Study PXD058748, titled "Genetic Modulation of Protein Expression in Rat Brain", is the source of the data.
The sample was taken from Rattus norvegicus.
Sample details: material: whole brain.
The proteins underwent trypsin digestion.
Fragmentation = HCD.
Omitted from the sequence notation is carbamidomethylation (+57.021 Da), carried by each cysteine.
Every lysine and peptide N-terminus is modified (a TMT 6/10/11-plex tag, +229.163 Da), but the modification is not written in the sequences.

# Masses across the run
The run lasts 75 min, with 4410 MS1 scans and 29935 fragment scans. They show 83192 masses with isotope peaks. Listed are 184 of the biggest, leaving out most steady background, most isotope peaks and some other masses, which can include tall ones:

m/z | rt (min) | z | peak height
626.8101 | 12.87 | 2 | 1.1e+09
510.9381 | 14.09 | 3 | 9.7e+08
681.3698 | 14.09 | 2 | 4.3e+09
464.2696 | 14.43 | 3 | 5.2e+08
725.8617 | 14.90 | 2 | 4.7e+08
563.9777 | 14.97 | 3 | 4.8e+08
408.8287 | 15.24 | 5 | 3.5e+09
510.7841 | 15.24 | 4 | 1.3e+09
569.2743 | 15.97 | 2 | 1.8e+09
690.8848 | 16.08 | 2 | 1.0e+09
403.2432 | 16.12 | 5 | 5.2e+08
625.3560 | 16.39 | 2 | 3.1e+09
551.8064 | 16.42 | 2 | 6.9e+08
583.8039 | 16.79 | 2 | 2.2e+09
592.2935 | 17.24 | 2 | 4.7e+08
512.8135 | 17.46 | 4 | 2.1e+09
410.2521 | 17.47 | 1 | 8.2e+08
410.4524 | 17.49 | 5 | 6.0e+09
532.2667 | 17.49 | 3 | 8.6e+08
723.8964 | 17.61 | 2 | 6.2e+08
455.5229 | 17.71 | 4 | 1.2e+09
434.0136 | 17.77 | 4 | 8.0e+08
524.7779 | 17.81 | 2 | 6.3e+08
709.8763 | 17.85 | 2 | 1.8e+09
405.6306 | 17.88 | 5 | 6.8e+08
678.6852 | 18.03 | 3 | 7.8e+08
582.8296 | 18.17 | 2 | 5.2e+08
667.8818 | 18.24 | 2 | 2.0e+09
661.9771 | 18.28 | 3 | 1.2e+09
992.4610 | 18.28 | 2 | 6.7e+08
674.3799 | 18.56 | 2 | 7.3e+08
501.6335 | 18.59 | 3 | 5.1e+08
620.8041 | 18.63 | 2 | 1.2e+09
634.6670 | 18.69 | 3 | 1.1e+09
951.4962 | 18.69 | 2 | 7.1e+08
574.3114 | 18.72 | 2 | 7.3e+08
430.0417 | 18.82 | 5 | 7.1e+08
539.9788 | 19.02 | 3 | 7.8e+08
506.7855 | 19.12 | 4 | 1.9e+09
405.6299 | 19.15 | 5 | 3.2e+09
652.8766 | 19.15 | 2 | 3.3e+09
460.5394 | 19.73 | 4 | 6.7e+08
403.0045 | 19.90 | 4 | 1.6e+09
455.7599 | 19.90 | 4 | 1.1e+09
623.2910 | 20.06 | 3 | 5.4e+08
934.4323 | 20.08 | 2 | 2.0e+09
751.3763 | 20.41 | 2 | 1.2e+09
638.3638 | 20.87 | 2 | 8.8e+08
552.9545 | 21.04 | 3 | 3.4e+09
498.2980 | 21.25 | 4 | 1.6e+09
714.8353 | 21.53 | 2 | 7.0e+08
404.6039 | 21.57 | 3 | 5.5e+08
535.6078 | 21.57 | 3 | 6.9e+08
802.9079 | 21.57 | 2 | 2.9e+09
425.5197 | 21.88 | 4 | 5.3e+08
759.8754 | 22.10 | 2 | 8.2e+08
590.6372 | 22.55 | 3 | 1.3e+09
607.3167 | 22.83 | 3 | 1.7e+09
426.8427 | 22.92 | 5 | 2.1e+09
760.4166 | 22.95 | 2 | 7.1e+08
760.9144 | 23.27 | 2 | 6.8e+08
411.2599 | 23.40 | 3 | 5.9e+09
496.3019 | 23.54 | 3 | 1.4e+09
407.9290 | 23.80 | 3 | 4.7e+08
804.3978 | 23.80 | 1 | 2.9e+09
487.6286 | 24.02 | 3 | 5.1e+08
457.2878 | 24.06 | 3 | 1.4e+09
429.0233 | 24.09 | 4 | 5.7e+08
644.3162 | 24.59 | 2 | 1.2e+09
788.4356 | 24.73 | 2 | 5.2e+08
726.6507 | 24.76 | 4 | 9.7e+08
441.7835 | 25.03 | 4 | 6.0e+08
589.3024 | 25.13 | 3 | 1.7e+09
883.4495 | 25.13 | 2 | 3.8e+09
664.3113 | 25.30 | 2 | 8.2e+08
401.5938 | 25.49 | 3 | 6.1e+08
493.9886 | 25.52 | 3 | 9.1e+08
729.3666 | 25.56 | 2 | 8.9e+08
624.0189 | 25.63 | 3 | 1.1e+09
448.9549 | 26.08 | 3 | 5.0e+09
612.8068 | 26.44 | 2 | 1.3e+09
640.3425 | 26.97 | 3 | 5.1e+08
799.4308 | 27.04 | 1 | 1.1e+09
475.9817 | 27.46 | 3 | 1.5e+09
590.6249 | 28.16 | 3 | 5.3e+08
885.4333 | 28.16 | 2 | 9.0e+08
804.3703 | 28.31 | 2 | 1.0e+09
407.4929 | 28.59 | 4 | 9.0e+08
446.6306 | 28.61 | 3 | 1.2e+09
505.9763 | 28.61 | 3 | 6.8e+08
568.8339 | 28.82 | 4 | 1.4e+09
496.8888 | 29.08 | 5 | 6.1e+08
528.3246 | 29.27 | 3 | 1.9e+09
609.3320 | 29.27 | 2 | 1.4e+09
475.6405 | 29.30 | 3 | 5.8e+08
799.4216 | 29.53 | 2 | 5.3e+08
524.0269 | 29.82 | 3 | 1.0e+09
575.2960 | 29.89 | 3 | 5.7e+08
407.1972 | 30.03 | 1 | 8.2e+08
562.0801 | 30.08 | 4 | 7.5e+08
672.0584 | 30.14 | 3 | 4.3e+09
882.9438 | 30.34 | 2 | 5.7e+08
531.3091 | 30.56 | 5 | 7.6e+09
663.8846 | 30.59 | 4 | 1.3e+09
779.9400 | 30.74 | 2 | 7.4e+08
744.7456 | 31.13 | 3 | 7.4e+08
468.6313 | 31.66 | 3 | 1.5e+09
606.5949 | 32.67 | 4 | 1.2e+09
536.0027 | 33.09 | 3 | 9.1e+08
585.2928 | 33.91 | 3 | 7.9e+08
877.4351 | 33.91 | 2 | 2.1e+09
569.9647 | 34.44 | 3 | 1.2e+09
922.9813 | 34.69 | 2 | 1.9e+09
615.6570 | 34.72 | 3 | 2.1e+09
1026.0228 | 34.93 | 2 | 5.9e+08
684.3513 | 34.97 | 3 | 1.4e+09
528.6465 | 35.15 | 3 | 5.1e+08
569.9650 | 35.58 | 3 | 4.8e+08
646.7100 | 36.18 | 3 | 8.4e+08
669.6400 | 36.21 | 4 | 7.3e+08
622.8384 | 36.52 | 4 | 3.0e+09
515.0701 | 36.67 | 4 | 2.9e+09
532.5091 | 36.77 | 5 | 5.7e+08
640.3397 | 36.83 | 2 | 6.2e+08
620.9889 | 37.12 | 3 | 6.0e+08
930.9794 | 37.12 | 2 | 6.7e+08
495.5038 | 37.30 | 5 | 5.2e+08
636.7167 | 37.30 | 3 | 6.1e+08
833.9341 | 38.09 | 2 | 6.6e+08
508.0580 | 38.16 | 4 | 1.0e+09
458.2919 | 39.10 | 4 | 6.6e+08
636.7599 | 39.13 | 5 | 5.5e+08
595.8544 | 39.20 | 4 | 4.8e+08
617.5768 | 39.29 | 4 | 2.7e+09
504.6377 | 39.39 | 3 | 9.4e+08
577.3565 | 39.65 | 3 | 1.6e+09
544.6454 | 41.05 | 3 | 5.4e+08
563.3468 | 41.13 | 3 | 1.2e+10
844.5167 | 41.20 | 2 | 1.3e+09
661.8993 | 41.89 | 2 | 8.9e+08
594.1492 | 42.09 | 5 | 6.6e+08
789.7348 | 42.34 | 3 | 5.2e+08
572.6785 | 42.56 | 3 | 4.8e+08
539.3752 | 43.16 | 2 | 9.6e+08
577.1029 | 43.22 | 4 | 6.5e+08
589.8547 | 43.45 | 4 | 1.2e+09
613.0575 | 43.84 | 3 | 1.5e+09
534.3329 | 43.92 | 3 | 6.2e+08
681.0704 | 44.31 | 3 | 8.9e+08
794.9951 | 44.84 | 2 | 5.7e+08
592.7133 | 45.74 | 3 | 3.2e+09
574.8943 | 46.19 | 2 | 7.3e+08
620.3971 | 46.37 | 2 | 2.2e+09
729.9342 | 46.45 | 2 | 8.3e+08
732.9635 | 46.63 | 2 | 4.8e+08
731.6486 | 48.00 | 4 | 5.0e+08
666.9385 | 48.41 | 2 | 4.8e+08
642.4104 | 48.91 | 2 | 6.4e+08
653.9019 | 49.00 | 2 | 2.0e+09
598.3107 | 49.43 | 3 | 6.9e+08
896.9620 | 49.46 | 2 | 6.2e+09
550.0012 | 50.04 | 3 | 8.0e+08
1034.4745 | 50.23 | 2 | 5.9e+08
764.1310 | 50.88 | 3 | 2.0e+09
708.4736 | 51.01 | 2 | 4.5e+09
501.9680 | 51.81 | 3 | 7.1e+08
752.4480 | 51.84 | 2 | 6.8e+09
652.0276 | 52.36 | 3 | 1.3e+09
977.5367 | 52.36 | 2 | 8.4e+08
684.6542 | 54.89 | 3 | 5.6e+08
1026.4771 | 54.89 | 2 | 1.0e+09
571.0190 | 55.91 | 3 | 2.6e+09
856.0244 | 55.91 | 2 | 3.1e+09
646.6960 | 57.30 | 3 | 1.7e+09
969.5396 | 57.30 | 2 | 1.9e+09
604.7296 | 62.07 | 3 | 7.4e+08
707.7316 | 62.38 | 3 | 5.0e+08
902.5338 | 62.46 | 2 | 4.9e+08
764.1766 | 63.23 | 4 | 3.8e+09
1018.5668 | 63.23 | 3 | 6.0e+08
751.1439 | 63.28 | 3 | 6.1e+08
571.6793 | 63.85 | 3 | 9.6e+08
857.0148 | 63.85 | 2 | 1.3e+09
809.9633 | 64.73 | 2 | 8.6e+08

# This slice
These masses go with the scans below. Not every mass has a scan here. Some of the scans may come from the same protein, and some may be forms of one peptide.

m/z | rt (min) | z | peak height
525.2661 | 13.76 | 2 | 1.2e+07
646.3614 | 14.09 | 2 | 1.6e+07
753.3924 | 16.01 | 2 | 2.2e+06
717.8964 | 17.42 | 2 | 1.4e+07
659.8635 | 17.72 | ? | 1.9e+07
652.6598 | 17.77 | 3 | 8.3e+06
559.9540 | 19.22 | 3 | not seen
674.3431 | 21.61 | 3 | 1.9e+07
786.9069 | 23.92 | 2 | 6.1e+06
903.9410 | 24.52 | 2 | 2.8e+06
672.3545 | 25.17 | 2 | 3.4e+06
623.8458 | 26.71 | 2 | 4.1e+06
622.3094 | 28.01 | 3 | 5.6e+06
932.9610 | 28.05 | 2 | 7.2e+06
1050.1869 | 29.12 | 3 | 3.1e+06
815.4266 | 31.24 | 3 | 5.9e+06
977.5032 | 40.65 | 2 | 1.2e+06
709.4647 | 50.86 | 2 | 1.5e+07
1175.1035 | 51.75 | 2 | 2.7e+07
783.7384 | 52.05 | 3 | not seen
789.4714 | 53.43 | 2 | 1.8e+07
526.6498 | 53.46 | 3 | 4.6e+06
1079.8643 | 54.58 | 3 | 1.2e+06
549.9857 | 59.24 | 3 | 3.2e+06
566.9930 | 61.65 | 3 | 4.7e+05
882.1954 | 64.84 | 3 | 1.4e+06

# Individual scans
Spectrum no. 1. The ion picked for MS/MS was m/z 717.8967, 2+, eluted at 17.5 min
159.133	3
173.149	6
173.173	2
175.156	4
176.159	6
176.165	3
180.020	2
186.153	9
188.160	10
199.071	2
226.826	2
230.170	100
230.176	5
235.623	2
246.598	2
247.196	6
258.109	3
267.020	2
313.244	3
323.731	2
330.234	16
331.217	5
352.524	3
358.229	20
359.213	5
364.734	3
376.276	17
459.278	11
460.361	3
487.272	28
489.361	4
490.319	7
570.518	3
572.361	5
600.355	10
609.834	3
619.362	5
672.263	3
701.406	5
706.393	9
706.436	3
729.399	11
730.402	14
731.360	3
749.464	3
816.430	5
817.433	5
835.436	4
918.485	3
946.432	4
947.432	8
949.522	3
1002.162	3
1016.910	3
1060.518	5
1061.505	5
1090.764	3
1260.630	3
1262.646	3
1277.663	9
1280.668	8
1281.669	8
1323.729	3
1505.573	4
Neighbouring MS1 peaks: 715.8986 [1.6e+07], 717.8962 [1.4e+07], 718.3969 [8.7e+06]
Ion assignments: {"376.276": "y1 +K", "490.319": "y2 +N", "619.362": "y3 +E", "706.393": "y4 +S", "835.436": "y5 +E", "358.229": "b1 +Q", "487.272": "b2 +E", "600.355": "b3 +L", "729.399": "b4 +E", "816.430": "b5 +S", "817.433": "y5-H2O", "330.234": "a1", "459.278": "a2", "572.361": "a3", "701.406": "a4", "230.170": "whole tag"}
Interpretation: QELESENK (prob. 0.99)
Source protein: Unconventional myosin-Va (Myo5a, Q9QYF3) (or a close relative)

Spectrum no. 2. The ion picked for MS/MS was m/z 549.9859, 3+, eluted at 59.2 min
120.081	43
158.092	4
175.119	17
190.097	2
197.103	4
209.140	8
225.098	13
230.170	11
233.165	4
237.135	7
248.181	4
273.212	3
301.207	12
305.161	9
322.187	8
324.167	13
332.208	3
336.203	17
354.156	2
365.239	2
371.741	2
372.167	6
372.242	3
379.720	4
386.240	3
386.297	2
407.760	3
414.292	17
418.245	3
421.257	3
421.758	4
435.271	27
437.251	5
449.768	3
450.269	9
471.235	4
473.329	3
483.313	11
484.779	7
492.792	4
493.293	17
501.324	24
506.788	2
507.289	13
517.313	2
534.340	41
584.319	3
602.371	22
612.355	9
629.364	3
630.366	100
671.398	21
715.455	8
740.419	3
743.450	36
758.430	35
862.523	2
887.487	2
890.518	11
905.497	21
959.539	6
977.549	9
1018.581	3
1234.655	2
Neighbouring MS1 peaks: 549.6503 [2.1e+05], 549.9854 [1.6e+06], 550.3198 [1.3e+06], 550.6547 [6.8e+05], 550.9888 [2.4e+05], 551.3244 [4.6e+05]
Ion assignments: {"175.119": "y1 +R", "322.187": "y2 +F", "435.271": "y3 +L", "534.340": "y4 +V", "671.398": "y5 +H", "336.203": "y5 2+", "758.430": "y6 +S", "379.720": "y6 2+", "905.497": "y7 +F", "1018.581": "y8 +I", "1234.655": "y10 +SE", "301.207": "b1 +A", "414.292": "b2 +L", "501.324": "b3 +S", "630.366": "b4 +E", "743.450": "b5 +I", "890.518": "b6 +F", "977.549": "b7 +S", "158.092": "y1-NH3", "305.161": "y2-NH3", "418.245": "y3-NH3", "517.313": "y4-NH3", "740.419": "y6-H2O", "887.487": "y7-H2O", "483.313": "b3-H2O", "612.355": "b4-H2O", "959.539": "b7-H2O", "273.212": "a1", "386.297": "a2", "473.329": "a3", "602.371": "a4", "715.455": "a5", "862.523": "a6", "197.103": "int SH-CO", "209.140": "int HV-CO", "225.098": "int SH", "237.135": "int HV", "324.167": "int SHV", "354.156": "int FSH-H2O", "372.167": "int FSH", "437.251": "int SHVL", "471.235": "int FSHV", "120.081": "Imm-F", "230.170": "whole tag"}
Interpretation: ALSEIFSHVLFR (prob. 0.99)
Source protein: Phosphatidylinositol 3-kinase regulatory subunit alpha (Pik3r1, Q63787)

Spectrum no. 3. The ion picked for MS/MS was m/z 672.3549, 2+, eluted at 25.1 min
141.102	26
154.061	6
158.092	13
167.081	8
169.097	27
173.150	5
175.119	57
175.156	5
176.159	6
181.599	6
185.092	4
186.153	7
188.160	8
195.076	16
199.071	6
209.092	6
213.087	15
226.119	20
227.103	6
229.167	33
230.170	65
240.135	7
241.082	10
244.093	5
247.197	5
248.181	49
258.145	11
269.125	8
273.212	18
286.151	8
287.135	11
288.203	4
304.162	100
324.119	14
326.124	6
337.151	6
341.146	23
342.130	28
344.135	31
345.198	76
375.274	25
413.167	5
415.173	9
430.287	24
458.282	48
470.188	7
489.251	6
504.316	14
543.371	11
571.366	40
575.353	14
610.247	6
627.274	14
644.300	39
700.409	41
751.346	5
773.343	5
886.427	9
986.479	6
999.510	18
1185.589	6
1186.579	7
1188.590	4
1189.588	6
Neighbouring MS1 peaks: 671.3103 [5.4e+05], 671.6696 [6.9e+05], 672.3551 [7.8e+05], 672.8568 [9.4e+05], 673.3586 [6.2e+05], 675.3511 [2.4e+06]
Ion assignments: {"175.119": "y1 +R", "304.162": "y2 +E", "644.300": "y5 +PQD", "773.343": "y6 +E", "886.427": "y7 +L", "999.510": "y8 +I", "345.198": "b1 +D", "458.282": "b2 +I", "571.366": "b3 +L", "700.409": "b4 +E", "158.092": "y1-NH3", "286.151": "y2-H2O", "287.135": "y2-NH3", "627.274": "y5-NH3", "430.287": "a2", "543.371": "a3", "209.092": "int EP-H2O", "226.119": "int PQ", "227.103": "int EP", "244.093": "int QD", "341.146": "int PQD", "470.188": "int EPQD", "230.170": "whole tag"}
Interpretation: DILEPQDER (prob. 0.99)
Source protein: Lipopolysaccharide-responsive and beige-like anchor protein (Lrba, A0A0G2JYR4)

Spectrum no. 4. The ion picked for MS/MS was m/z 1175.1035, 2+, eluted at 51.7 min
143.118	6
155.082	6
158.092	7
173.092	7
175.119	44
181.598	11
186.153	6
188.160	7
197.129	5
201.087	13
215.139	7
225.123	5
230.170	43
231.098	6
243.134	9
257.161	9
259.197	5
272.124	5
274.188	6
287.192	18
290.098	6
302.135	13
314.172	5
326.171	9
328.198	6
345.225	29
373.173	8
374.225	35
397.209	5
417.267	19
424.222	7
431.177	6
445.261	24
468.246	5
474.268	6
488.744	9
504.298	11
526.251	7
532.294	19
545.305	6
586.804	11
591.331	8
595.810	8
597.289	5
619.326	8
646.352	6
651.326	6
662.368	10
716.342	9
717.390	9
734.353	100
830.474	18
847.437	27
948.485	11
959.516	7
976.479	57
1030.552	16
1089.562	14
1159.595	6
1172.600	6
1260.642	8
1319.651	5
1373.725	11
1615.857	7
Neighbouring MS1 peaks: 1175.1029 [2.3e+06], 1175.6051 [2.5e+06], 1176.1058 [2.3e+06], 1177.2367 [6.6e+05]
Ion assignments: {"175.119": "y1 +R", "274.188": "y2 +V", "345.225": "y3 +A", "474.268": "y4 +E", "545.305": "y5 +A", "646.352": "y6 +T", "717.390": "y7 +A", "830.474": "y8 +L", "959.516": "y9 +E", "1030.552": "y10 +A", "1159.595": "y11 +E", "1260.642": "y12 +T", "1373.725": "y13 +L", "1615.857": "y15 +LE", "287.192": "b1 +G", "374.225": "b2 +S", "445.261": "b3 +A", "532.294": "b4 +S", "619.326": "b5 +S", "734.353": "b6 +D", "847.437": "b7 +L", "976.479": "b8 +E", "1089.562": "b9 +L", "1319.651": "b11 +TE", "158.092": "y1-NH3", "257.161": "y2-NH3", "328.198": "y3-NH3", "716.342": "b6-H2O", "1172.600": "b10-H2O", "259.197": "a1", "417.267": "a3", "504.298": "a4", "591.331": "a5", "948.485": "a8", "155.082": "int AT-H2O", "173.092": "int AT", "197.129": "int LT-H2O", "201.087": "int EA", "215.139": "int LT", "225.123": "int LE-H2O", "231.098": "int TE", "243.134": "int LE", "272.124": "int AEA", "290.098": "int SSD", "302.135": "int TEA", "314.172": "int AEL", "373.173": "int ATAE", "431.177": "int TEAE", "230.170": "whole tag"}
Interpretation: GSASSDLELTEAELATAEAVR (prob. 0.99)
Source protein: Cytosolic 10-formyltetrahydrofolate dehydrogenase (Aldh1l1, P28037)

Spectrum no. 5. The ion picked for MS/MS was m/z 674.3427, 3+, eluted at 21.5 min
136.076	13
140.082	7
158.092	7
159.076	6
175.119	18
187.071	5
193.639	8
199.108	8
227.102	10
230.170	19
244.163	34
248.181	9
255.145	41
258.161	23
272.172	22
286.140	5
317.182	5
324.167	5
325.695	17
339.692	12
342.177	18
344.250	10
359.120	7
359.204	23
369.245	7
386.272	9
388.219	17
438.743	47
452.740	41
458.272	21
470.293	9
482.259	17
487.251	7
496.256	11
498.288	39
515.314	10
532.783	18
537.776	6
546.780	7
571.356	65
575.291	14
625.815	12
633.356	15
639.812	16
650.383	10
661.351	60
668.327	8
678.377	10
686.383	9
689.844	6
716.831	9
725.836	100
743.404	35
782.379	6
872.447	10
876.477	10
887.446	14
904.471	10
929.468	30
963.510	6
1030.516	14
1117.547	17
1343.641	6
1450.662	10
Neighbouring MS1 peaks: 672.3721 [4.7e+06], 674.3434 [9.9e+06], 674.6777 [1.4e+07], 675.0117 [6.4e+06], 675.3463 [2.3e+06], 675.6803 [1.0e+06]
Ion assignments: {"175.119": "y1 +R", "272.172": "y2 +P", "359.204": "y3 +S", "458.272": "y4 +V", "571.356": "y5 +L", "686.383": "y6 +D", "743.404": "y7 +G", "872.447": "y8 +E", "929.468": "y9 +G", "1030.516": "y10 +T", "1117.547": "y11 +S", "1343.641": "y13 +PE", "386.272": "b1 +R", "193.639": "b1 2+", "515.314": "b2 +E", "258.161": "b2 2+", "678.377": "b3 +Y", "339.692": "b3 2+", "388.219": "b4 2+ +P", "904.471": "b5 +E", "452.740": "b5 2+", "496.256": "b6 2+ +S", "546.780": "b7 2+ +T", "575.291": "b8 2+ +G", "639.812": "b9 2+ +E", "668.327": "b10 2+ +G", "1450.662": "b11 +D", "725.836": "b11 2+", "782.379": "b12 2+ +L", "158.092": "y1-NH3", "255.145": "y2-NH3", "342.177": "y3-NH3", "498.288": "b2-NH3", "661.351": "b3-NH3", "887.446": "b5-NH3", "487.251": "b6-H2O 2+", "537.776": "b7-H2O 2+", "716.831": "b11-H2O 2+", "650.383": "a3", "876.477": "a5", "159.076": "int TG", "187.071": "int GE", "199.108": "int PE-CO", "227.102": "int PE", "286.140": "int GDL", "359.120": "int GEGD", "136.076": "Imm-Y", "230.170": "whole tag"}
Interpretation: REYPESTGEGDLVSPR (prob. 0.99)
Source protein: G protein-regulated inducer of neurite outgrowth 1 (Gprin1, A0A8I6AJM0)

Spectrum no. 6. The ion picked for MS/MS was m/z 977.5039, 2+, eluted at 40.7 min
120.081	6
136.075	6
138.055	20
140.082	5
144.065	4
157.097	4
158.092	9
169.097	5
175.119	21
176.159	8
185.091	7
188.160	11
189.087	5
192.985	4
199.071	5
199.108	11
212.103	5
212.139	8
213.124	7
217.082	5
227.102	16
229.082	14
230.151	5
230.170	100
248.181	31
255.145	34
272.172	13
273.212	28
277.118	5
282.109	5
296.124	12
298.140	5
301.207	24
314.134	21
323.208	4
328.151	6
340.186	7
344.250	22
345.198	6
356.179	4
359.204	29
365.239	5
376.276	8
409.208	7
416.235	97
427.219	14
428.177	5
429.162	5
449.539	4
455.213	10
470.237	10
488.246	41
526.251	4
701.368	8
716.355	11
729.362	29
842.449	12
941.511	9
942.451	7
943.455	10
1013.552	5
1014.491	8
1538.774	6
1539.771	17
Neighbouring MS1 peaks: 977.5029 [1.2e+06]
Ion assignments: {"175.119": "y1 +R", "272.172": "y2 +P", "359.204": "y3 +S", "488.246": "y4 +E", "716.355": "y6 +LD", "942.451": "y8 +PE", "1538.774": "y14", "301.207": "b1 +A", "416.235": "b2 +D", "729.362": "b5 +PSE", "842.449": "b6 +L", "941.511": "b7 +V", "158.092": "y1-NH3", "255.145": "y2-NH3", "470.237": "y4-H2O", "273.212": "a1", "701.368": "a5", "157.097": "int PS-CO", "169.097": "int AP", "185.091": "int PS", "189.087": "int SE-CO", "199.071": "int SE-H2O", "199.108": "int PE-CO", "217.082": "int SE", "227.102": "int PE", "296.124": "int PSE-H2O", "298.140": "int APE", "314.134": "int PSE", "340.186": "int PEL", "427.219": "int PSEL", "429.162": "int DPSE", "455.213": "int PELD", "230.170": "whole tag"}
Interpretation: ADPSELVAPELDESPR (prob. 0.99)
Source protein: Calcium uptake protein 3, mitochondrial (Micu3, A0A8I6A2H6)

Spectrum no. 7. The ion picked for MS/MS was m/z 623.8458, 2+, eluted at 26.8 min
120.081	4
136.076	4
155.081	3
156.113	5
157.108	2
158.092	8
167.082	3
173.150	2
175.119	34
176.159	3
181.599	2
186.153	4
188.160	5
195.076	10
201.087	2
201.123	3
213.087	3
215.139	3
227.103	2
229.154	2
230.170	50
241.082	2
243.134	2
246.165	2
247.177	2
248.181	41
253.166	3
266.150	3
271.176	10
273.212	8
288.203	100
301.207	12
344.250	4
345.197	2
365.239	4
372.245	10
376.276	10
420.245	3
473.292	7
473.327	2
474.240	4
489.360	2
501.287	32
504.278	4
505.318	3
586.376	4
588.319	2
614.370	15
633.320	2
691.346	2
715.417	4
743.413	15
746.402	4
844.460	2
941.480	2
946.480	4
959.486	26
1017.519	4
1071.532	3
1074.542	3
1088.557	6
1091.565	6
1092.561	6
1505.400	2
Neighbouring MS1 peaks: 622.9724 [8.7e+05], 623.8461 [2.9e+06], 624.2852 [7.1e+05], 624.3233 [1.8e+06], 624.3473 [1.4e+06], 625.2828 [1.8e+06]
Ion assignments: {"175.119": "y1 +R", "288.203": "y2 +I", "504.278": "y4 +TD", "633.320": "y5 +E", "746.402": "y6 +L", "946.480": "y8 +AE", "301.207": "b1 +A", "372.245": "b2 +A", "501.287": "b3 +E", "614.370": "b4 +L", "743.413": "b5 +E", "844.460": "b6 +T", "959.486": "b7 +D", "157.108": "y1-H2O", "158.092": "y1-NH3", "271.176": "y2-NH3", "941.480": "b7-H2O", "273.212": "a1", "344.250": "a2", "473.292": "a3", "586.376": "a4", "715.417": "a5", "201.087": "int AE", "215.139": "int EL-CO", "243.134": "int EL", "230.170": "whole tag"}
Interpretation: AAELETDIR (prob. 0.99)
Source protein: Pre-mRNA-processing factor 6 (Prpf6, A1A5S1)

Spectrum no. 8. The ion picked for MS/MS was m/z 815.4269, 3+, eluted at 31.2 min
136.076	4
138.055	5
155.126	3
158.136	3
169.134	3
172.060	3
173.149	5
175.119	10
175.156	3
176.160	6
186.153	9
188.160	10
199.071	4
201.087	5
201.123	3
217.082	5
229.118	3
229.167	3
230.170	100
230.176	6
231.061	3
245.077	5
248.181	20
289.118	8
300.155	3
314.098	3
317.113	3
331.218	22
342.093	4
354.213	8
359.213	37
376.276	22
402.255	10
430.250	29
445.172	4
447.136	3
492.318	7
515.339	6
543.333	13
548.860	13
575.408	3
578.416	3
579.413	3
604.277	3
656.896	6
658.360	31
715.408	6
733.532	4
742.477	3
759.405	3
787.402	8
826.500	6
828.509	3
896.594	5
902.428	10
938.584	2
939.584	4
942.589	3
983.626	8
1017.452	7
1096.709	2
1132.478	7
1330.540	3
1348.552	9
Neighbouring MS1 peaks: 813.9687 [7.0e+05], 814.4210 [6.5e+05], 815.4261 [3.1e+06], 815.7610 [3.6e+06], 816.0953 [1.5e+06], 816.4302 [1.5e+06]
Ion assignments: {"376.276": "y1 +K", "733.532": "y2 +K", "896.594": "y3 +Y", "983.626": "y4 +S", "492.318": "y4 2+", "1096.709": "y5 +I", "548.860": "y5 2+", "656.896": "y7 2+ +TD", "359.213": "b1 +E", "430.250": "b2 +A", "543.333": "b3 +L", "658.360": "b4 +D", "787.402": "b5 +E", "902.428": "b6 +D", "1017.452": "b7 +D", "1132.478": "b8 +D", "1348.552": "b10 +TD", "1330.540": "b10-H2O", "331.218": "a1", "402.255": "a2", "515.339": "a3", "759.405": "a5", "199.071": "int DT-H2O", "201.123": "int IS", "217.082": "int DT", "229.118": "int LD", "231.061": "int DD", "245.077": "int DE", "300.155": "int ALD", "447.136": "int DDDT", "136.076": "Imm-Y", "230.170": "whole tag"}
Interpretation: EALDEDDDTDISYKK (prob. 0.99)
Source protein: Sodium/bile acid cotransporter 4 (Slc10a4, Q5PT56)

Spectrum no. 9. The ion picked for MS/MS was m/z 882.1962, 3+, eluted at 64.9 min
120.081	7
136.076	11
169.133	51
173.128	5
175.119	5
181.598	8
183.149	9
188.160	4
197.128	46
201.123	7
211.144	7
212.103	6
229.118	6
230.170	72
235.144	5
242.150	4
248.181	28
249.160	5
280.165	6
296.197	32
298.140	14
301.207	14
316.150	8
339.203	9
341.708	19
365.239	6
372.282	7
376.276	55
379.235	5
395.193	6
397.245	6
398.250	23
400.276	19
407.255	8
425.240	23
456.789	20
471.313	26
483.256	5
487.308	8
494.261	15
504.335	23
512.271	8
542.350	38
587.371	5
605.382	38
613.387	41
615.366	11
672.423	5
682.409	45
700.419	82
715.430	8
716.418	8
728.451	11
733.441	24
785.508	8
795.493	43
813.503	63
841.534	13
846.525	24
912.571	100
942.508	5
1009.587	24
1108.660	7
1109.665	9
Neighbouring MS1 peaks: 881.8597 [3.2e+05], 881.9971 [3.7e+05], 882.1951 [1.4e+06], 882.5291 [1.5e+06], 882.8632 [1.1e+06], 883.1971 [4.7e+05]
Ion assignments: {"376.276": "y1 +K", "504.335": "y2 +Q", "605.382": "y3 +T", "733.441": "y4 +Q", "846.525": "y5 +L", "1009.587": "y6 +Y", "1108.660": "y7 +V", "301.207": "b1 +A", "400.276": "b2 +V", "471.313": "b3 +A", "542.350": "b4 +A", "613.387": "b5 +A", "700.419": "b6 +S", "813.503": "b7 +L", "912.571": "b8 +V", "487.308": "y2-NH3", "587.371": "y3-H2O", "715.430": "y4-H2O", "716.418": "y4-NH3", "682.409": "b6-H2O", "795.493": "b7-H2O", "372.282": "a2", "672.423": "a6", "785.508": "a7", "169.133": "int VP-CO", "173.128": "int SL-CO", "197.128": "int VP", "201.123": "int SL", "229.118": "int VE", "242.150": "int LQ", "296.197": "int VPV", "298.140": "int VES-H2O", "316.150": "int VES", "397.245": "int SLVP", "425.240": "int PVVE", "512.271": "int PVVES", "136.076": "Imm-Y", "230.170": "whole tag", "1109.665": "y7 13C"}
Interpretation: AVAAASLVPVVESLVYLQTQK (prob. 0.99)
Source protein: B-TFIID TATA-box binding protein associated factor 1 (Btaf1, F1LW16)

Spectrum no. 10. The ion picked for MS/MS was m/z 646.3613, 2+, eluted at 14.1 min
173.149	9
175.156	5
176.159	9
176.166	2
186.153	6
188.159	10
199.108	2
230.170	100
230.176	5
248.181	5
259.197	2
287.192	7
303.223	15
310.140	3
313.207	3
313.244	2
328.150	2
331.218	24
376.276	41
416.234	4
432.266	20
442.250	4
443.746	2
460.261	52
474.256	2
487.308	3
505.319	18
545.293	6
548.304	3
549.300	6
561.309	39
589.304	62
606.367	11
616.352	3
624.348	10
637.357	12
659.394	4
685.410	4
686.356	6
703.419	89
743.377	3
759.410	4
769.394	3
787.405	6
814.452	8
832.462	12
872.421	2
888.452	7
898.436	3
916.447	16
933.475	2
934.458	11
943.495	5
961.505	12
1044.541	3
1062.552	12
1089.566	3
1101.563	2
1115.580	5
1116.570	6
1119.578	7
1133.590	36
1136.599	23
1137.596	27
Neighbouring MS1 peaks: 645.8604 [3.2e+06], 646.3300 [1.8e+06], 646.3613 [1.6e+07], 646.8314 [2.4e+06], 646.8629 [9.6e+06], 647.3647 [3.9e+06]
Ion assignments: {"376.276": "y1 +K", "505.319": "y2 +E", "606.367": "y3 +T", "703.419": "y4 +P", "832.462": "y5 +E", "961.505": "y6 +E", "331.218": "b1 +T", "460.261": "b2 +E", "589.304": "b3 +E", "686.356": "b4 +P", "787.405": "b5 +T", "916.447": "b6 +E", "487.308": "y2-H2O", "685.410": "y4-H2O", "814.452": "y5-H2O", "943.495": "y6-H2O", "442.250": "b2-H2O", "769.394": "b5-H2O", "898.436": "b6-H2O", "303.223": "a1", "432.266": "a2", "561.309": "a3", "759.410": "a5", "888.452": "a6", "637.357": "precursor-H2O 2+", "199.108": "int PT", "310.140": "int EPT-H2O", "328.150": "int EPT", "230.170": "whole tag"}
Interpretation: TEEPTEK (prob. 0.99)
Source protein: Unconventional myosin-Va (Myo5a, Q9QYF3)

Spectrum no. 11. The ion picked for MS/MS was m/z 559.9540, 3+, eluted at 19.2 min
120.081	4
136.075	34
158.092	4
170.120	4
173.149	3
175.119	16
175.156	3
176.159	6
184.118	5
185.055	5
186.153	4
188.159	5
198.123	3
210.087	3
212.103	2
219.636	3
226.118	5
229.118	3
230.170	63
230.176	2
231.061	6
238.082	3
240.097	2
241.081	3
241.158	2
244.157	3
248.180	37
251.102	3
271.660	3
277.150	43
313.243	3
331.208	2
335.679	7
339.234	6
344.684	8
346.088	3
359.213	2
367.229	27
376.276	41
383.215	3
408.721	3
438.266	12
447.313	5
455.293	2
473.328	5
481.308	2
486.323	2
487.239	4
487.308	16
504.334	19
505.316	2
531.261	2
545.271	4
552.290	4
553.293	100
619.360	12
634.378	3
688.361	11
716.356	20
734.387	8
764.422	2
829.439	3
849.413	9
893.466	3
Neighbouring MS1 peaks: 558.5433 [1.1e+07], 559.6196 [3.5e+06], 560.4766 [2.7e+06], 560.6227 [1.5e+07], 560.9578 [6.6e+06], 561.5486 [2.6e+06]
Ion assignments: {"376.276": "y1 +K", "504.334": "y2 +Q", "619.360": "y3 +D", "734.387": "y4 +D", "849.413": "y5 +D", "367.229": "b1 +H", "184.118": "b1 2+", "438.266": "b2 +A", "219.636": "b2 2+", "553.293": "b3 +D", "277.150": "b3 2+", "716.356": "b4 +Y", "829.439": "b5 +L", "486.323": "y2-H2O", "487.308": "y2-NH3", "244.157": "y2-NH3 2+", "339.234": "a1", "688.361": "a4", "229.118": "int LD", "231.061": "int DD", "346.088": "int DDD", "136.075": "Imm-Y", "230.170": "whole tag"}
Interpretation: HADYLDDDQK (prob. 0.99)
Source protein: Unconventional myosin-Va (Myo5a, Q9QYF3)

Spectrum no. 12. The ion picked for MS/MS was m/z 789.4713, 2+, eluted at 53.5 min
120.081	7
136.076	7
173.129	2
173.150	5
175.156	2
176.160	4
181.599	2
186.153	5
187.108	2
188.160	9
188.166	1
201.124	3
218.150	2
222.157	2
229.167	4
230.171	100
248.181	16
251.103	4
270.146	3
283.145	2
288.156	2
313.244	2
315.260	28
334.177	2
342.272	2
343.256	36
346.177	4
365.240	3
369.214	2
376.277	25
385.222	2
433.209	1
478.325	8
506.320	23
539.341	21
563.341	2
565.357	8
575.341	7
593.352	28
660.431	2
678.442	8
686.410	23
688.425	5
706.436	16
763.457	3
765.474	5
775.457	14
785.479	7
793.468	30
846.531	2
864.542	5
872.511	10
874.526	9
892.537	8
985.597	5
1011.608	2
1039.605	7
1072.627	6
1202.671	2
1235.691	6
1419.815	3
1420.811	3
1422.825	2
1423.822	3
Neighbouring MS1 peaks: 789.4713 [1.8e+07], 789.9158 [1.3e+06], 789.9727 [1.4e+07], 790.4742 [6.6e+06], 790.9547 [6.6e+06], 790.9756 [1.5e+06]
Ion assignments: {"376.277": "y1 +K", "539.341": "y2 +Y", "686.410": "y3 +F", "785.479": "y4 +V", "872.511": "y5 +S", "985.597": "y6 +L", "1072.627": "y7 +S", "1235.691": "y8 +Y", "343.256": "b1 +L", "506.320": "b2 +Y", "593.352": "b3 +S", "706.436": "b4 +L", "793.468": "b5 +S", "892.537": "b6 +V", "1039.605": "b7 +F", "1202.671": "b8 +Y", "575.341": "b3-H2O", "688.425": "b4-H2O", "775.457": "b5-H2O", "874.526": "b6-H2O", "315.260": "a1", "478.325": "a2", "565.357": "a3", "678.442": "a4", "765.474": "a5", "864.542": "a6", "1011.608": "a7", "173.129": "int SL-CO", "187.108": "int SV", "201.124": "int SL", "251.103": "int YS", "270.146": "int SLS-H2O", "288.156": "int SLS", "334.177": "int SVF", "120.081": "Imm-F", "136.076": "Imm-Y", "230.171": "whole tag"}
Interpretation: LYSLSVFYK (prob. 0.99)
Source protein: Synaptobrevin homolog YKT6 (Ykt6, Q5EGY4)

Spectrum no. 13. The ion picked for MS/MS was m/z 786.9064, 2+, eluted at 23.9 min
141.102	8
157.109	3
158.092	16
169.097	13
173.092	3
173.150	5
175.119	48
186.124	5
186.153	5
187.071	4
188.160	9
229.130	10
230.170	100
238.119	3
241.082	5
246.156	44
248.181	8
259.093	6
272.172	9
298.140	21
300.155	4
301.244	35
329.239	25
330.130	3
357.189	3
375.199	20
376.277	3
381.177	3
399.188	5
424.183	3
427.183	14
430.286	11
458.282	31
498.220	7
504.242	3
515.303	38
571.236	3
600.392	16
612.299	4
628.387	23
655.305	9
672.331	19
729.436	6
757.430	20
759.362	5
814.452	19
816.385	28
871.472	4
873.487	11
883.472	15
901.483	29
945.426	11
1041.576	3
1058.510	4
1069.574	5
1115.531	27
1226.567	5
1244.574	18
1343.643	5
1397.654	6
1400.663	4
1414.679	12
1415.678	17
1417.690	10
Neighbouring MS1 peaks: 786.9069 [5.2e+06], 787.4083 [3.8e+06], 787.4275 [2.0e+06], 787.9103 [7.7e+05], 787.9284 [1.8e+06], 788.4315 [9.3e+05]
Ion assignments: {"175.119": "y1 +R", "246.156": "y2 +A", "375.199": "y3 +E", "504.242": "y4 +E", "672.331": "y6 +PA", "759.362": "y7 +S", "816.385": "y8 +G", "945.426": "y9 +E", "1058.510": "y10 +I", "1115.531": "y11 +G", "1244.574": "y12 +E", "329.239": "b1 +V", "458.282": "b2 +E", "515.303": "b3 +G", "628.387": "b4 +I", "757.430": "b5 +E", "814.452": "b6 +G", "901.483": "b7 +S", "1069.574": "b9 +PA", "157.109": "y1-H2O", "158.092": "y1-NH3", "229.130": "y2-NH3", "357.189": "y3-H2O", "655.305": "y6-NH3", "1226.567": "y12-H2O", "883.472": "b7-H2O", "301.244": "a1", "430.286": "a2", "600.392": "a4", "729.436": "a5", "873.487": "a7", "1041.576": "a9", "141.102": "int PA-CO", "169.097": "int PA", "187.071": "int EG", "241.082": "int EE-H2O", "259.093": "int EE", "298.140": "int PAE", "300.155": "int EGI", "330.130": "int AEE", "427.183": "int PAEE", "498.220": "int PAEEA", "230.170": "whole tag"}
Interpretation: VEGIEGSPAEEAR (prob. 0.99)
Source protein: Lipopolysaccharide-responsive and beige-like anchor protein (Lrba, A0A0G2JYR4)

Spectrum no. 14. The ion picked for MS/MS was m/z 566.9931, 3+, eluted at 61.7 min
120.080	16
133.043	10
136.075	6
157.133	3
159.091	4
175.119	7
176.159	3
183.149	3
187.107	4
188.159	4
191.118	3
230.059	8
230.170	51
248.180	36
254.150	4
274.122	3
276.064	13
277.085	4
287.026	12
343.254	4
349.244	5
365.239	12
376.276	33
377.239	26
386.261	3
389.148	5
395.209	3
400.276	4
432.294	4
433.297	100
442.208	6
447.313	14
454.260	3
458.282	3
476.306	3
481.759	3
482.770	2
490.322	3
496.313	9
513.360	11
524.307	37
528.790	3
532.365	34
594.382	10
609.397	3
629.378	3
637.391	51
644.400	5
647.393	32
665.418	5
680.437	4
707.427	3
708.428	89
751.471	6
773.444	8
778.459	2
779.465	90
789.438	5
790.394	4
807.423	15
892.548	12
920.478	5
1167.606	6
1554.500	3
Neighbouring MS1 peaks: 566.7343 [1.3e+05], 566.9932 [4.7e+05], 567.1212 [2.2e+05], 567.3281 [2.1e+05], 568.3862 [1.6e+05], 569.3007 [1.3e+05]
Ion assignments: {"376.276": "y1 +K", "433.297": "y2 +G", "532.365": "y3 +V", "647.393": "y4 +D", "807.423": "y5 +C", "377.239": "b1 +F", "524.307": "b2 +F", "637.391": "b3 +L", "708.428": "b4 +A", "779.465": "b5 +A", "892.548": "b6 +L", "1167.606": "b8 +CD", "629.378": "y4-H2O", "790.394": "y5-NH3", "395.209": "y5-H2O 2+", "349.244": "a1", "496.313": "a2", "609.397": "a3", "680.437": "a4", "751.471": "a5", "274.122": "int LC", "276.064": "int CD", "389.148": "int LCD", "120.080": "Imm-F", "133.043": "Imm-C(cam)", "230.170": "whole tag"}
Interpretation: FFLAALCDVGK (prob. 0.99)
Source protein: Tripartite motif-containing protein 59 (Trim59, B5DF13)

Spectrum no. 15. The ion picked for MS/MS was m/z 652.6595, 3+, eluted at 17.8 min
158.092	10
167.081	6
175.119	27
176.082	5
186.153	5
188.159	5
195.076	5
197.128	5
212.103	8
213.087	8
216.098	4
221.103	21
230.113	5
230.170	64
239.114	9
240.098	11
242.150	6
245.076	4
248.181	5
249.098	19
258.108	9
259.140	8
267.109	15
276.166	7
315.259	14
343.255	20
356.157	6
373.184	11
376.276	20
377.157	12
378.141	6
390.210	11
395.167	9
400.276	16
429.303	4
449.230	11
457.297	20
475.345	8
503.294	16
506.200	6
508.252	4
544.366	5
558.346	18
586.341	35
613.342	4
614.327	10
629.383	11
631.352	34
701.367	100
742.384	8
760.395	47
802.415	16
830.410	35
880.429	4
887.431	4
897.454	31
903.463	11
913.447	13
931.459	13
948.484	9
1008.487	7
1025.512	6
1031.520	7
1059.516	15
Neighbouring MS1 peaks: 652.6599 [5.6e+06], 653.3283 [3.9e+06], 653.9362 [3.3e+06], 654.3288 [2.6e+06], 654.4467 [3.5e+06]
Ion assignments: {"175.119": "y1 +R", "276.166": "y2 +T", "390.210": "y3 +N", "503.294": "y4 +L", "631.352": "y5 +Q", "760.395": "y6 +E", "897.454": "y7 +H", "449.230": "y7 2+", "1025.512": "y8 +Q", "343.255": "b1 +L", "400.276": "b2 +G", "457.297": "b3 +G", "586.341": "b4 +E", "701.367": "b5 +D", "830.410": "b6 +E", "931.459": "b7 +T", "1059.516": "b8 +Q", "158.092": "y1-NH3", "259.140": "y2-NH3", "373.184": "y3-NH3", "613.342": "y5-H2O", "614.327": "y5-NH3", "742.384": "y6-H2O", "880.429": "y7-NH3", "1008.487": "y8-NH3", "913.447": "b7-H2O", "315.259": "a1", "429.303": "a3", "558.346": "a4", "802.415": "a6", "903.463": "a7", "1031.520": "a8", "212.103": "int TQ-H2O", "216.098": "int NT", "230.113": "int TQ", "239.114": "int HE-CO", "240.098": "int EQ-H2O", "242.150": "int QL", "245.076": "int ED", "249.098": "int HE-H2O", "258.108": "int EQ", "267.109": "int HE", "377.157": "int QHE-H2O", "395.167": "int QHE", "508.252": "int HEQL", "230.170": "whole tag"}
Interpretation: LGGEDETQHEQLNTR (prob. 0.99)
Source protein: ADAM metallopeptidase domain 22 (Adam22, A0A8I5Y6E8)

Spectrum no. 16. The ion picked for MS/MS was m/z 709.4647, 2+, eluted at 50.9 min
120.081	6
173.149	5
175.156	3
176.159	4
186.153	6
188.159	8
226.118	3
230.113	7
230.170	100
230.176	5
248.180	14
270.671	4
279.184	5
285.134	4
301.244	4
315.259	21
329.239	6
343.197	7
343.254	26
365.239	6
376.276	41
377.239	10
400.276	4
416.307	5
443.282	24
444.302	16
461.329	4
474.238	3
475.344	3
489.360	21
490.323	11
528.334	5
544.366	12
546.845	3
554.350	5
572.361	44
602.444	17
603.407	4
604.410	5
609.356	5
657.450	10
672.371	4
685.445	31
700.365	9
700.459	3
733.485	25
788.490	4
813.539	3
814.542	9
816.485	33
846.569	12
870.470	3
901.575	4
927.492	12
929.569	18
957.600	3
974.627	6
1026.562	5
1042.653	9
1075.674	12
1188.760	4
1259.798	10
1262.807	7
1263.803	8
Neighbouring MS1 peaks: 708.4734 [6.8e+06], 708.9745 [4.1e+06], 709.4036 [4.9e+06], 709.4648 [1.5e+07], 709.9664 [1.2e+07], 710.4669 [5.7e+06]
Ion assignments: {"376.276": "y1 +K", "489.360": "y2 +L", "602.444": "y3 +L", "733.485": "y4 +M", "846.569": "y5 +I", "974.627": "y6 +Q", "1075.674": "y7 +T", "343.254": "b1 +L", "444.302": "b2 +T", "572.361": "b3 +Q", "685.445": "b4 +I", "816.485": "b5 +M", "929.569": "b6 +L", "1042.653": "b7 +L", "957.600": "y6-NH3", "554.350": "b3-H2O", "315.259": "a1", "416.307": "a2", "544.366": "a3", "657.450": "a4", "788.490": "a5", "901.575": "a6", "700.459": "precursor-H2O 2+", "230.113": "int TQ", "343.197": "int TQI", "474.238": "int TQIM", "230.170": "whole tag"}
Interpretation: LTQIMLLK (prob. 0.99)
Source protein: EFR3 homolog B (Efr3b, A0A8I5ZM57)

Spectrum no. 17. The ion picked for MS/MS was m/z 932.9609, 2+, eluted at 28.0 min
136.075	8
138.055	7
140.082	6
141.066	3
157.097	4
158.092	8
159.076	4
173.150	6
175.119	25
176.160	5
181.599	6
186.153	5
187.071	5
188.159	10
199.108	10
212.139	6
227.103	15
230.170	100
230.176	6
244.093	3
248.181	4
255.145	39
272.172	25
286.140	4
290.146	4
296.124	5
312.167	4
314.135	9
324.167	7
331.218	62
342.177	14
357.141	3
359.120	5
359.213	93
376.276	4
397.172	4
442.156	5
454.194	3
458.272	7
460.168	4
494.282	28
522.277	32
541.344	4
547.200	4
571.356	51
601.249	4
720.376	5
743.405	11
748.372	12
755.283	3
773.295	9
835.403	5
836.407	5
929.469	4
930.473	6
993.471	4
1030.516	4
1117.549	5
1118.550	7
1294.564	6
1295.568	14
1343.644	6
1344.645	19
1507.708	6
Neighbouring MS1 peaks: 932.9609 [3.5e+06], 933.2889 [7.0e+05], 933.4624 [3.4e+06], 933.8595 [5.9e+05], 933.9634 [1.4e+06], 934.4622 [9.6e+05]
Compared with scan 5, the neutral mass is about 156.10 Da lighter. Recurring here: that scan's y2, y4, y5, y7, y9, y10, y11 and y13. Moved by the same mass: scan 5's b2 to 359.213 (b1 here), b3 to 522.277 (b2 here), b5 to 748.372 (b4 here), b11 to 1294.564 (b10 here).
Ion assignments: {"175.119": "y1 +R", "272.172": "y2 +P", "458.272": "y4 +VS", "571.356": "y5 +L", "743.405": "y7 +GD", "929.469": "y9 +GE", "1030.516": "y10 +T", "1117.549": "y11 +S", "1343.644": "y13 +PE", "359.213": "b1 +E", "522.277": "b2 +Y", "748.372": "b4 +PE", "835.403": "b5 +S", "993.471": "b7 +TG", "1294.564": "b10 +EGD", "158.092": "y1-NH3", "255.145": "y2-NH3", "342.177": "y3-NH3", "331.218": "a1", "494.282": "a2", "720.376": "a4", "141.066": "int TG-H2O", "159.076": "int TG", "187.071": "int GE", "199.108": "int PE-CO", "227.103": "int PE", "244.093": "int GEG", "286.140": "int GDL", "296.124": "int PES-H2O", "314.135": "int PES", "359.120": "int GEGD", "601.249": "int PESTGE", "136.075": "Imm-Y", "230.170": "whole tag", "836.407": "b5 13C"}
Interpretation: EYPESTGEGDLVSPR (prob. 0.99)
Source protein: G protein-regulated inducer of neurite outgrowth 1 (Gprin1, A0A8I6AJM0)

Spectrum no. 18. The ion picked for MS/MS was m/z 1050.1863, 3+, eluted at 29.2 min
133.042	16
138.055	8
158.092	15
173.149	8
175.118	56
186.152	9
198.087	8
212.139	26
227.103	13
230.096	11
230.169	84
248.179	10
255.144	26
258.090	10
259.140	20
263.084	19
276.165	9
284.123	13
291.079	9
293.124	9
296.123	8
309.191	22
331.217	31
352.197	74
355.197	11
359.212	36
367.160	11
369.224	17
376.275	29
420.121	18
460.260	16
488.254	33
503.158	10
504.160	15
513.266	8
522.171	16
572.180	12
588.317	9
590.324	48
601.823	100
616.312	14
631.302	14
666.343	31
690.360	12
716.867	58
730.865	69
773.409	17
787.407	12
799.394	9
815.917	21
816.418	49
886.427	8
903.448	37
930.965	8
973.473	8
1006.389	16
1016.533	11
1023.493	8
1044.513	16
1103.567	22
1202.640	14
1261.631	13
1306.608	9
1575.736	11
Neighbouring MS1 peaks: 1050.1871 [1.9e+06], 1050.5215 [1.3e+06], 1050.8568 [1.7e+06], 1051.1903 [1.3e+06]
Ion assignments: {"175.118": "y1 +R", "276.165": "y2 +T", "590.324": "y6", "816.418": "y8 +PE", "903.448": "y9 +S", "1016.533": "y10 +L", "1103.567": "y11 +S", "1261.631": "y13 +SA", "1575.736": "y16 +GPC", "359.212": "b1 +E", "488.254": "b2 +E", "616.312": "b3 +Q", "1202.640": "b7", "601.823": "b7 2+", "666.343": "b8 2+ +E", "730.865": "b9 2+ +E", "787.407": "b10 2+ +I", "815.917": "b11 2+ +G", "1023.493": "b15 2+", "158.092": "y1-NH3", "259.140": "y2-NH3", "799.394": "y8-NH3", "886.427": "y9-NH3", "331.217": "a1", "460.260": "a2", "588.317": "a3", "1044.513": "precursor-NH3 3+", "227.103": "int PE", "230.096": "int PC-CO", "258.090": "int PC", "284.123": "int PEG", "133.042": "Imm-C(cam)", "230.169": "whole tag"}
Interpretation: EEQGKGDEEIGPCSASLSPEGTGVTR (prob. 0.99)
Source protein: Lipopolysaccharide-responsive and beige-like anchor protein (Lrba, A0A0G2JYR4)

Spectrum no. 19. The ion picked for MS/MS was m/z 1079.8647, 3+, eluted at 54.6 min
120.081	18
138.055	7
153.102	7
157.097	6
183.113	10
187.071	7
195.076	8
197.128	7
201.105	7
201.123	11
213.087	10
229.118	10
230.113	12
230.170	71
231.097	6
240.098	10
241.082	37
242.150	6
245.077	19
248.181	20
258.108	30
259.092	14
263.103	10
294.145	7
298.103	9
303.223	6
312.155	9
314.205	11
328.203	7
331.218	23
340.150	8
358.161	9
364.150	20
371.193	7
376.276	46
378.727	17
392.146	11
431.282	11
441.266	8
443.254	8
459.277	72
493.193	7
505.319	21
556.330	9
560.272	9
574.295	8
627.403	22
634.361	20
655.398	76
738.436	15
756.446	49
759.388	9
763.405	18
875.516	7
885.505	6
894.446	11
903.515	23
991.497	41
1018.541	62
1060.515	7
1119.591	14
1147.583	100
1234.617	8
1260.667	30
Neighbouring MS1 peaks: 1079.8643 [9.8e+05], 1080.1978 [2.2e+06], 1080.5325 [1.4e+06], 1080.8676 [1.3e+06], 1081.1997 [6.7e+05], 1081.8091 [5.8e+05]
Ion assignments: {"376.276": "y1 +K", "505.319": "y2 +E", "634.361": "y3 +E", "763.405": "y4 +E", "894.446": "y5 +M", "991.497": "y6 +P", "1234.617": "y9 +GVS", "331.218": "b1 +T", "459.277": "b2 +Q", "556.330": "b3 +P", "655.398": "b4 +V", "756.446": "b5 +T", "903.515": "b6 +F", "1018.541": "b7 +D", "1147.583": "b8 +E", "1260.667": "b9 +I", "1060.515": "y7-H2O", "441.266": "b2-H2O", "738.436": "b5-H2O", "885.505": "b6-H2O", "303.223": "a1", "431.282": "a2", "627.403": "a4", "875.516": "a6", "1119.591": "a8", "157.097": "int GV", "183.113": "int VT-H2O", "187.071": "int EG", "197.128": "int PV", "201.123": "int VT", "229.118": "int EV", "230.113": "int QE-CO", "231.097": "int EE-CO", "240.098": "int QE-H2O", "241.082": "int EE-H2O", "242.150": "int IQ", "245.077": "int DE", "258.108": "int QE", "259.092": "int EE", "263.103": "int FD", "340.150": "int DEI-H2O", "358.161": "int DEI", "364.150": "int TFD", "371.193": "int EIQ", "392.146": "int FDE", "493.193": "int TFDE", "560.272": "int PVTFD", "120.081": "Imm-F", "230.170": "whole tag"}
Interpretation: TQPVTFDEIQEVEEEGVSPMEEEK (prob. 0.99)
Source protein: Uncharacterized protein C11orf96 homolog (Ag2, A8IHN8)

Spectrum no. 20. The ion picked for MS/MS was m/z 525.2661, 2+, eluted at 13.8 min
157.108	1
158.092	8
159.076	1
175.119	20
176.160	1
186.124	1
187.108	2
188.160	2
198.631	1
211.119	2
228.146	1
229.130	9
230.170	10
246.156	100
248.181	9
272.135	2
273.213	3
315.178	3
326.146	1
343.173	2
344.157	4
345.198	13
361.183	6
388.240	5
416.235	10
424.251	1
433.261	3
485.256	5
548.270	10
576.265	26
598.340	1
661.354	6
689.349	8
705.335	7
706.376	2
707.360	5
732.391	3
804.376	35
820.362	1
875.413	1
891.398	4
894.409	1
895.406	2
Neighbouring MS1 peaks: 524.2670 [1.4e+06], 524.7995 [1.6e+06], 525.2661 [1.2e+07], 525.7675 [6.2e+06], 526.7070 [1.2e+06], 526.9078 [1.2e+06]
Ion assignments: {"175.119": "y1 +R", "246.156": "y2 +A", "361.183": "y3 +D", "689.349": "b4", "804.376": "b5 +D", "875.413": "b6 +A", "157.108": "y1-H2O", "158.092": "y1-NH3", "228.146": "y2-H2O", "229.130": "y2-NH3", "343.173": "y3-H2O", "344.157": "y3-NH3", "661.354": "a4", "230.170": "whole tag"}
Interpretation: M[Oxidation]PSQDAR (prob. 0.60)
Source protein: Olfactory receptor (Or52b4, D4A4P2), if the peptide is right

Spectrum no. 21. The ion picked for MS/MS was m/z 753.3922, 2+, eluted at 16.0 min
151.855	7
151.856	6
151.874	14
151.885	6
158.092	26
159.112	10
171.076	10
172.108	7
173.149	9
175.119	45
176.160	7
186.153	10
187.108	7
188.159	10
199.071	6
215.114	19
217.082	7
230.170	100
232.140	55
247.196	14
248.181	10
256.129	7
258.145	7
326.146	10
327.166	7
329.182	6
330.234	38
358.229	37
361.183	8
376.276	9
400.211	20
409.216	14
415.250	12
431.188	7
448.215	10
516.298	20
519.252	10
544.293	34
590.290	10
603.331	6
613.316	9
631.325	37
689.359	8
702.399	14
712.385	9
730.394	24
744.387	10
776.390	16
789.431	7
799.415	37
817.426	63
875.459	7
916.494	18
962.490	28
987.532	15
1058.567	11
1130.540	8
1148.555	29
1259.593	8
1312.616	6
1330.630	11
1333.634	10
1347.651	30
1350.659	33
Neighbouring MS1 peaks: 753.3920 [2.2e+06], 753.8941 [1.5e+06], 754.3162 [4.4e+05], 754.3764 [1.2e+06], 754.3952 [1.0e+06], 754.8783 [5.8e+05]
Ion assignments: {"175.119": "y1 +R", "232.140": "y2 +G", "361.183": "y3 +E", "448.215": "y4 +S", "519.252": "y5 +A", "590.290": "y6 +A", "689.359": "y7 +V", "776.390": "y8 +S", "875.459": "y9 +V", "962.490": "y10 +S", "1148.555": "y12 +GE", "358.229": "b1 +Q", "415.250": "b2 +G", "544.293": "b3 +E", "631.325": "b4 +S", "730.394": "b5 +V", "817.426": "b6 +S", "916.494": "b7 +V", "987.532": "b8 +A", "1058.567": "b9 +A", "158.092": "y1-NH3", "215.114": "y2-NH3", "431.188": "y4-NH3", "1130.540": "y12-H2O", "613.316": "b4-H2O", "712.385": "b5-H2O", "799.415": "b6-H2O", "330.234": "a1", "516.298": "a3", "603.331": "a4", "702.399": "a5", "789.431": "a6", "744.387": "precursor-H2O 2+", "159.112": "int SV-CO", "187.108": "int SV", "199.071": "int ES-H2O", "217.082": "int ES", "258.145": "int SVA", "329.182": "int SVAA", "230.170": "whole tag"}
Interpretation: QGESVSVAASEGR (prob. 0.99)
Source protein: Lipopolysaccharide-responsive and beige-like anchor protein (Lrba, A0A0G2JYR4)

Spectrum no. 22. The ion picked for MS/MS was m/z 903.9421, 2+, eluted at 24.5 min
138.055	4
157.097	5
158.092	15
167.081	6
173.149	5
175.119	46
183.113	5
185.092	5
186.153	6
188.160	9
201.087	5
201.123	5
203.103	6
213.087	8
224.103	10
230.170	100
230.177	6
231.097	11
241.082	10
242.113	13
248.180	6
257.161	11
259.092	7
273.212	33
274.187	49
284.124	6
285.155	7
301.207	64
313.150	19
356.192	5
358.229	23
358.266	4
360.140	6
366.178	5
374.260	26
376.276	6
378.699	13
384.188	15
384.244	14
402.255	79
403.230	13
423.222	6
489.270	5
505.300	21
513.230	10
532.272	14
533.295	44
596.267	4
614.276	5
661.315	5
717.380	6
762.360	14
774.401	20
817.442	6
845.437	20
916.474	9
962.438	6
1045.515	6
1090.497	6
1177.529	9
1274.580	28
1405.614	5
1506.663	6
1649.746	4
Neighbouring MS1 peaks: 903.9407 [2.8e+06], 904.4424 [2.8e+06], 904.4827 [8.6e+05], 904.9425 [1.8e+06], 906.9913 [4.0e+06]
Ion assignments: {"175.119": "y1 +R", "274.187": "y2 +V", "403.230": "y3 +E", "532.272": "y4 +E", "661.315": "y5 +E", "762.360": "y6 +T", "962.438": "y8 +AE", "1090.497": "y10 +GA", "1177.529": "y11 +S", "1274.580": "y12 +P", "1405.614": "y13 +M", "1506.663": "y14 +T", "301.207": "b1 +A", "402.255": "b2 +T", "533.295": "b3 +M", "717.380": "b5 +PS", "774.401": "b6 +G", "845.437": "b7 +A", "916.474": "b8 +A", "1045.515": "b9 +E", "158.092": "y1-NH3", "257.161": "y2-NH3", "384.244": "b2-H2O", "273.212": "a1", "374.260": "a2", "505.300": "a3", "817.442": "a7", "157.097": "int PS-CO", "167.081": "int PS-H2O", "185.092": "int PS", "201.087": "int AE", "203.103": "int ET-CO", "213.087": "int ET-H2O", "224.103": "int PSG-H2O", "231.097": "int ET", "241.082": "int EE-H2O", "242.113": "int PSG", "259.092": "int EE", "313.150": "int PSGA", "360.140": "int ETE", "384.188": "int PSGAA", "513.230": "int PSGAAE", "230.170": "whole tag"}
Interpretation: ATMPSGAAETEEEVR (prob. 0.99)
Source protein: Rho guanine nucleotide exchange factor 28 (Arhgef28, P0C6P5)

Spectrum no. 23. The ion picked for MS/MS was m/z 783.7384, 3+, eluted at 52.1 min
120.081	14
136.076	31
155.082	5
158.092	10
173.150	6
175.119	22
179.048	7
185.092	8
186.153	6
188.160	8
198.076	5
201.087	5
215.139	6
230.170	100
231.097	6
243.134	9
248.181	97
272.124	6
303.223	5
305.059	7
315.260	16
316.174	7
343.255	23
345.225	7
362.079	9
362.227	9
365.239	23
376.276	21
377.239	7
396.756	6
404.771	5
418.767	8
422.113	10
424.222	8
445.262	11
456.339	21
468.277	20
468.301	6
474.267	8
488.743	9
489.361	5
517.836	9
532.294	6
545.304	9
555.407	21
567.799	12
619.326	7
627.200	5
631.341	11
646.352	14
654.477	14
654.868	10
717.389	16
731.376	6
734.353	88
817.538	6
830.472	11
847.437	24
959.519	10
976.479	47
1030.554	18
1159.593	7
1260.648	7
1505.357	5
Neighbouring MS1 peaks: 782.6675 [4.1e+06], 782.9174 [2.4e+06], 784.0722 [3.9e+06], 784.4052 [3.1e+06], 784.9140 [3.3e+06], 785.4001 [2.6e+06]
The same neutral mass as scan 4, in a different charge state and at about the same time. Recurring here: that scan's y5, y6, y7, y8, y9, y10, y11 and y12.
Ion assignments: {"175.119": "y1 +R", "345.225": "y3 +AV", "474.267": "y4 +E", "545.304": "y5 +A", "646.352": "y6 +T", "717.389": "y7 +A", "830.472": "y8 +L", "959.519": "y9 +E", "1030.554": "y10 +A", "1159.593": "y11 +E", "1260.648": "y12 +T", "445.262": "b3 +GSA", "532.294": "b4 +S", "619.326": "b5 +S", "734.353": "b6 +D", "847.437": "b7 +L", "976.479": "b8 +E", "158.092": "y1-NH3", "272.124": "int AEA", "230.170": "whole tag"}
Interpretation: GSASSDLELTEAELATAEAVR (prob. 0.99)
Source protein: Cytosolic 10-formyltetrahydrofolate dehydrogenase (Aldh1l1, P28037)

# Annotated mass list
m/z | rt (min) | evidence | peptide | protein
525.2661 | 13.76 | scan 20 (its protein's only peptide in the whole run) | M[Oxidation]PSQDAR (uncertain) | Or52b4, if the peptide is right (rests on one peptide)
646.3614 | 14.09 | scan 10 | TEEPTEK | Myo5a
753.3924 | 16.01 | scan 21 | QGESVSVAASEGR | Lrba
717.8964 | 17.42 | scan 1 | QELESENK | Myo5a (or a close relative)
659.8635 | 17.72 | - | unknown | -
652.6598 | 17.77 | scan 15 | LGGEDETQHEQLNTR | Adam22
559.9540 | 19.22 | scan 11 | HADYLDDDQK | Myo5a
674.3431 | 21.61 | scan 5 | REYPESTGEGDLVSPR | Gprin1
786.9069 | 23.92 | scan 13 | VEGIEGSPAEEAR | Lrba
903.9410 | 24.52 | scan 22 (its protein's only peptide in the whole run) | ATMPSGAAETEEEVR | Arhgef28 (rests on one peptide)
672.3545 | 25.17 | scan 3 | DILEPQDER | Lrba
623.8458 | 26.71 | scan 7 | AAELETDIR | Prpf6
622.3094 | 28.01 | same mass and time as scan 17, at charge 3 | EYPESTGEGDLVSPR | Gprin1
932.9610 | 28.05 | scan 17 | EYPESTGEGDLVSPR | Gprin1
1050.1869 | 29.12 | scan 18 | EEQGKGDEEIGPCSASLSPEGTGVTR | Lrba
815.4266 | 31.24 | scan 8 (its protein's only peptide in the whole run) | EALDEDDDTDISYKK | Slc10a4 (rests on one peptide)
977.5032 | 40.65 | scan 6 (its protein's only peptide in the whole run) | ADPSELVAPELDESPR | Micu3 (rests on one peptide)
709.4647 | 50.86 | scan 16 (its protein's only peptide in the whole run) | LTQIMLLK | Efr3b (rests on one peptide)
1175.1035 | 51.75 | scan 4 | GSASSDLELTEAELATAEAVR | Aldh1l1
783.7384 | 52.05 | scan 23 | GSASSDLELTEAELATAEAVR | Aldh1l1
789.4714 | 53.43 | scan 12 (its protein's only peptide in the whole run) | LYSLSVFYK | Ykt6 (rests on one peptide)
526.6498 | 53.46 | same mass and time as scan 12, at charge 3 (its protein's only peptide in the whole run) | LYSLSVFYK | Ykt6 (rests on one peptide)
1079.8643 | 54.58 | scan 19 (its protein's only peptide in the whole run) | TQPVTFDEIQEVEEEGVSPMEEEK | Ag2 (rests on one peptide)
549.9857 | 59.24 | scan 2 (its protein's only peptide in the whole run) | ALSEIFSHVLFR | Pik3r1 (rests on one peptide)
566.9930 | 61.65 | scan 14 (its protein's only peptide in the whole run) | FFLAALCDVGK | Trim59 (rests on one peptide)
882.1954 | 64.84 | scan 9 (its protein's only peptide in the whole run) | AVAAASLVPVVESLVYLQTQK | Btaf1 (rests on one peptide)

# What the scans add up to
- Scans 1, 10 and 11: 3 peptides of Unconventional myosin-Va (Myo5a, Q9QYF3). These scans cover residues 1140-1146, 1209-1216 and 1492-1501 of its 1828 residues. 1 of the peptides could also come from a close relative.
- Scans 3, 13, 18 and 21: 4 peptides of Lipopolysaccharide-responsive and beige-like anchor protein (Lrba, A0A0G2JYR4). These scans cover residues 938-963, 1112-1124, 1152-1164 and 1573-1581 of its 2883 residues.
- Scans 5 and 17: 2 peptides of G protein-regulated inducer of neurite outgrowth 1 (Gprin1, A0A8I6AJM0). These scans cover residues 208-223 of its 914 residues.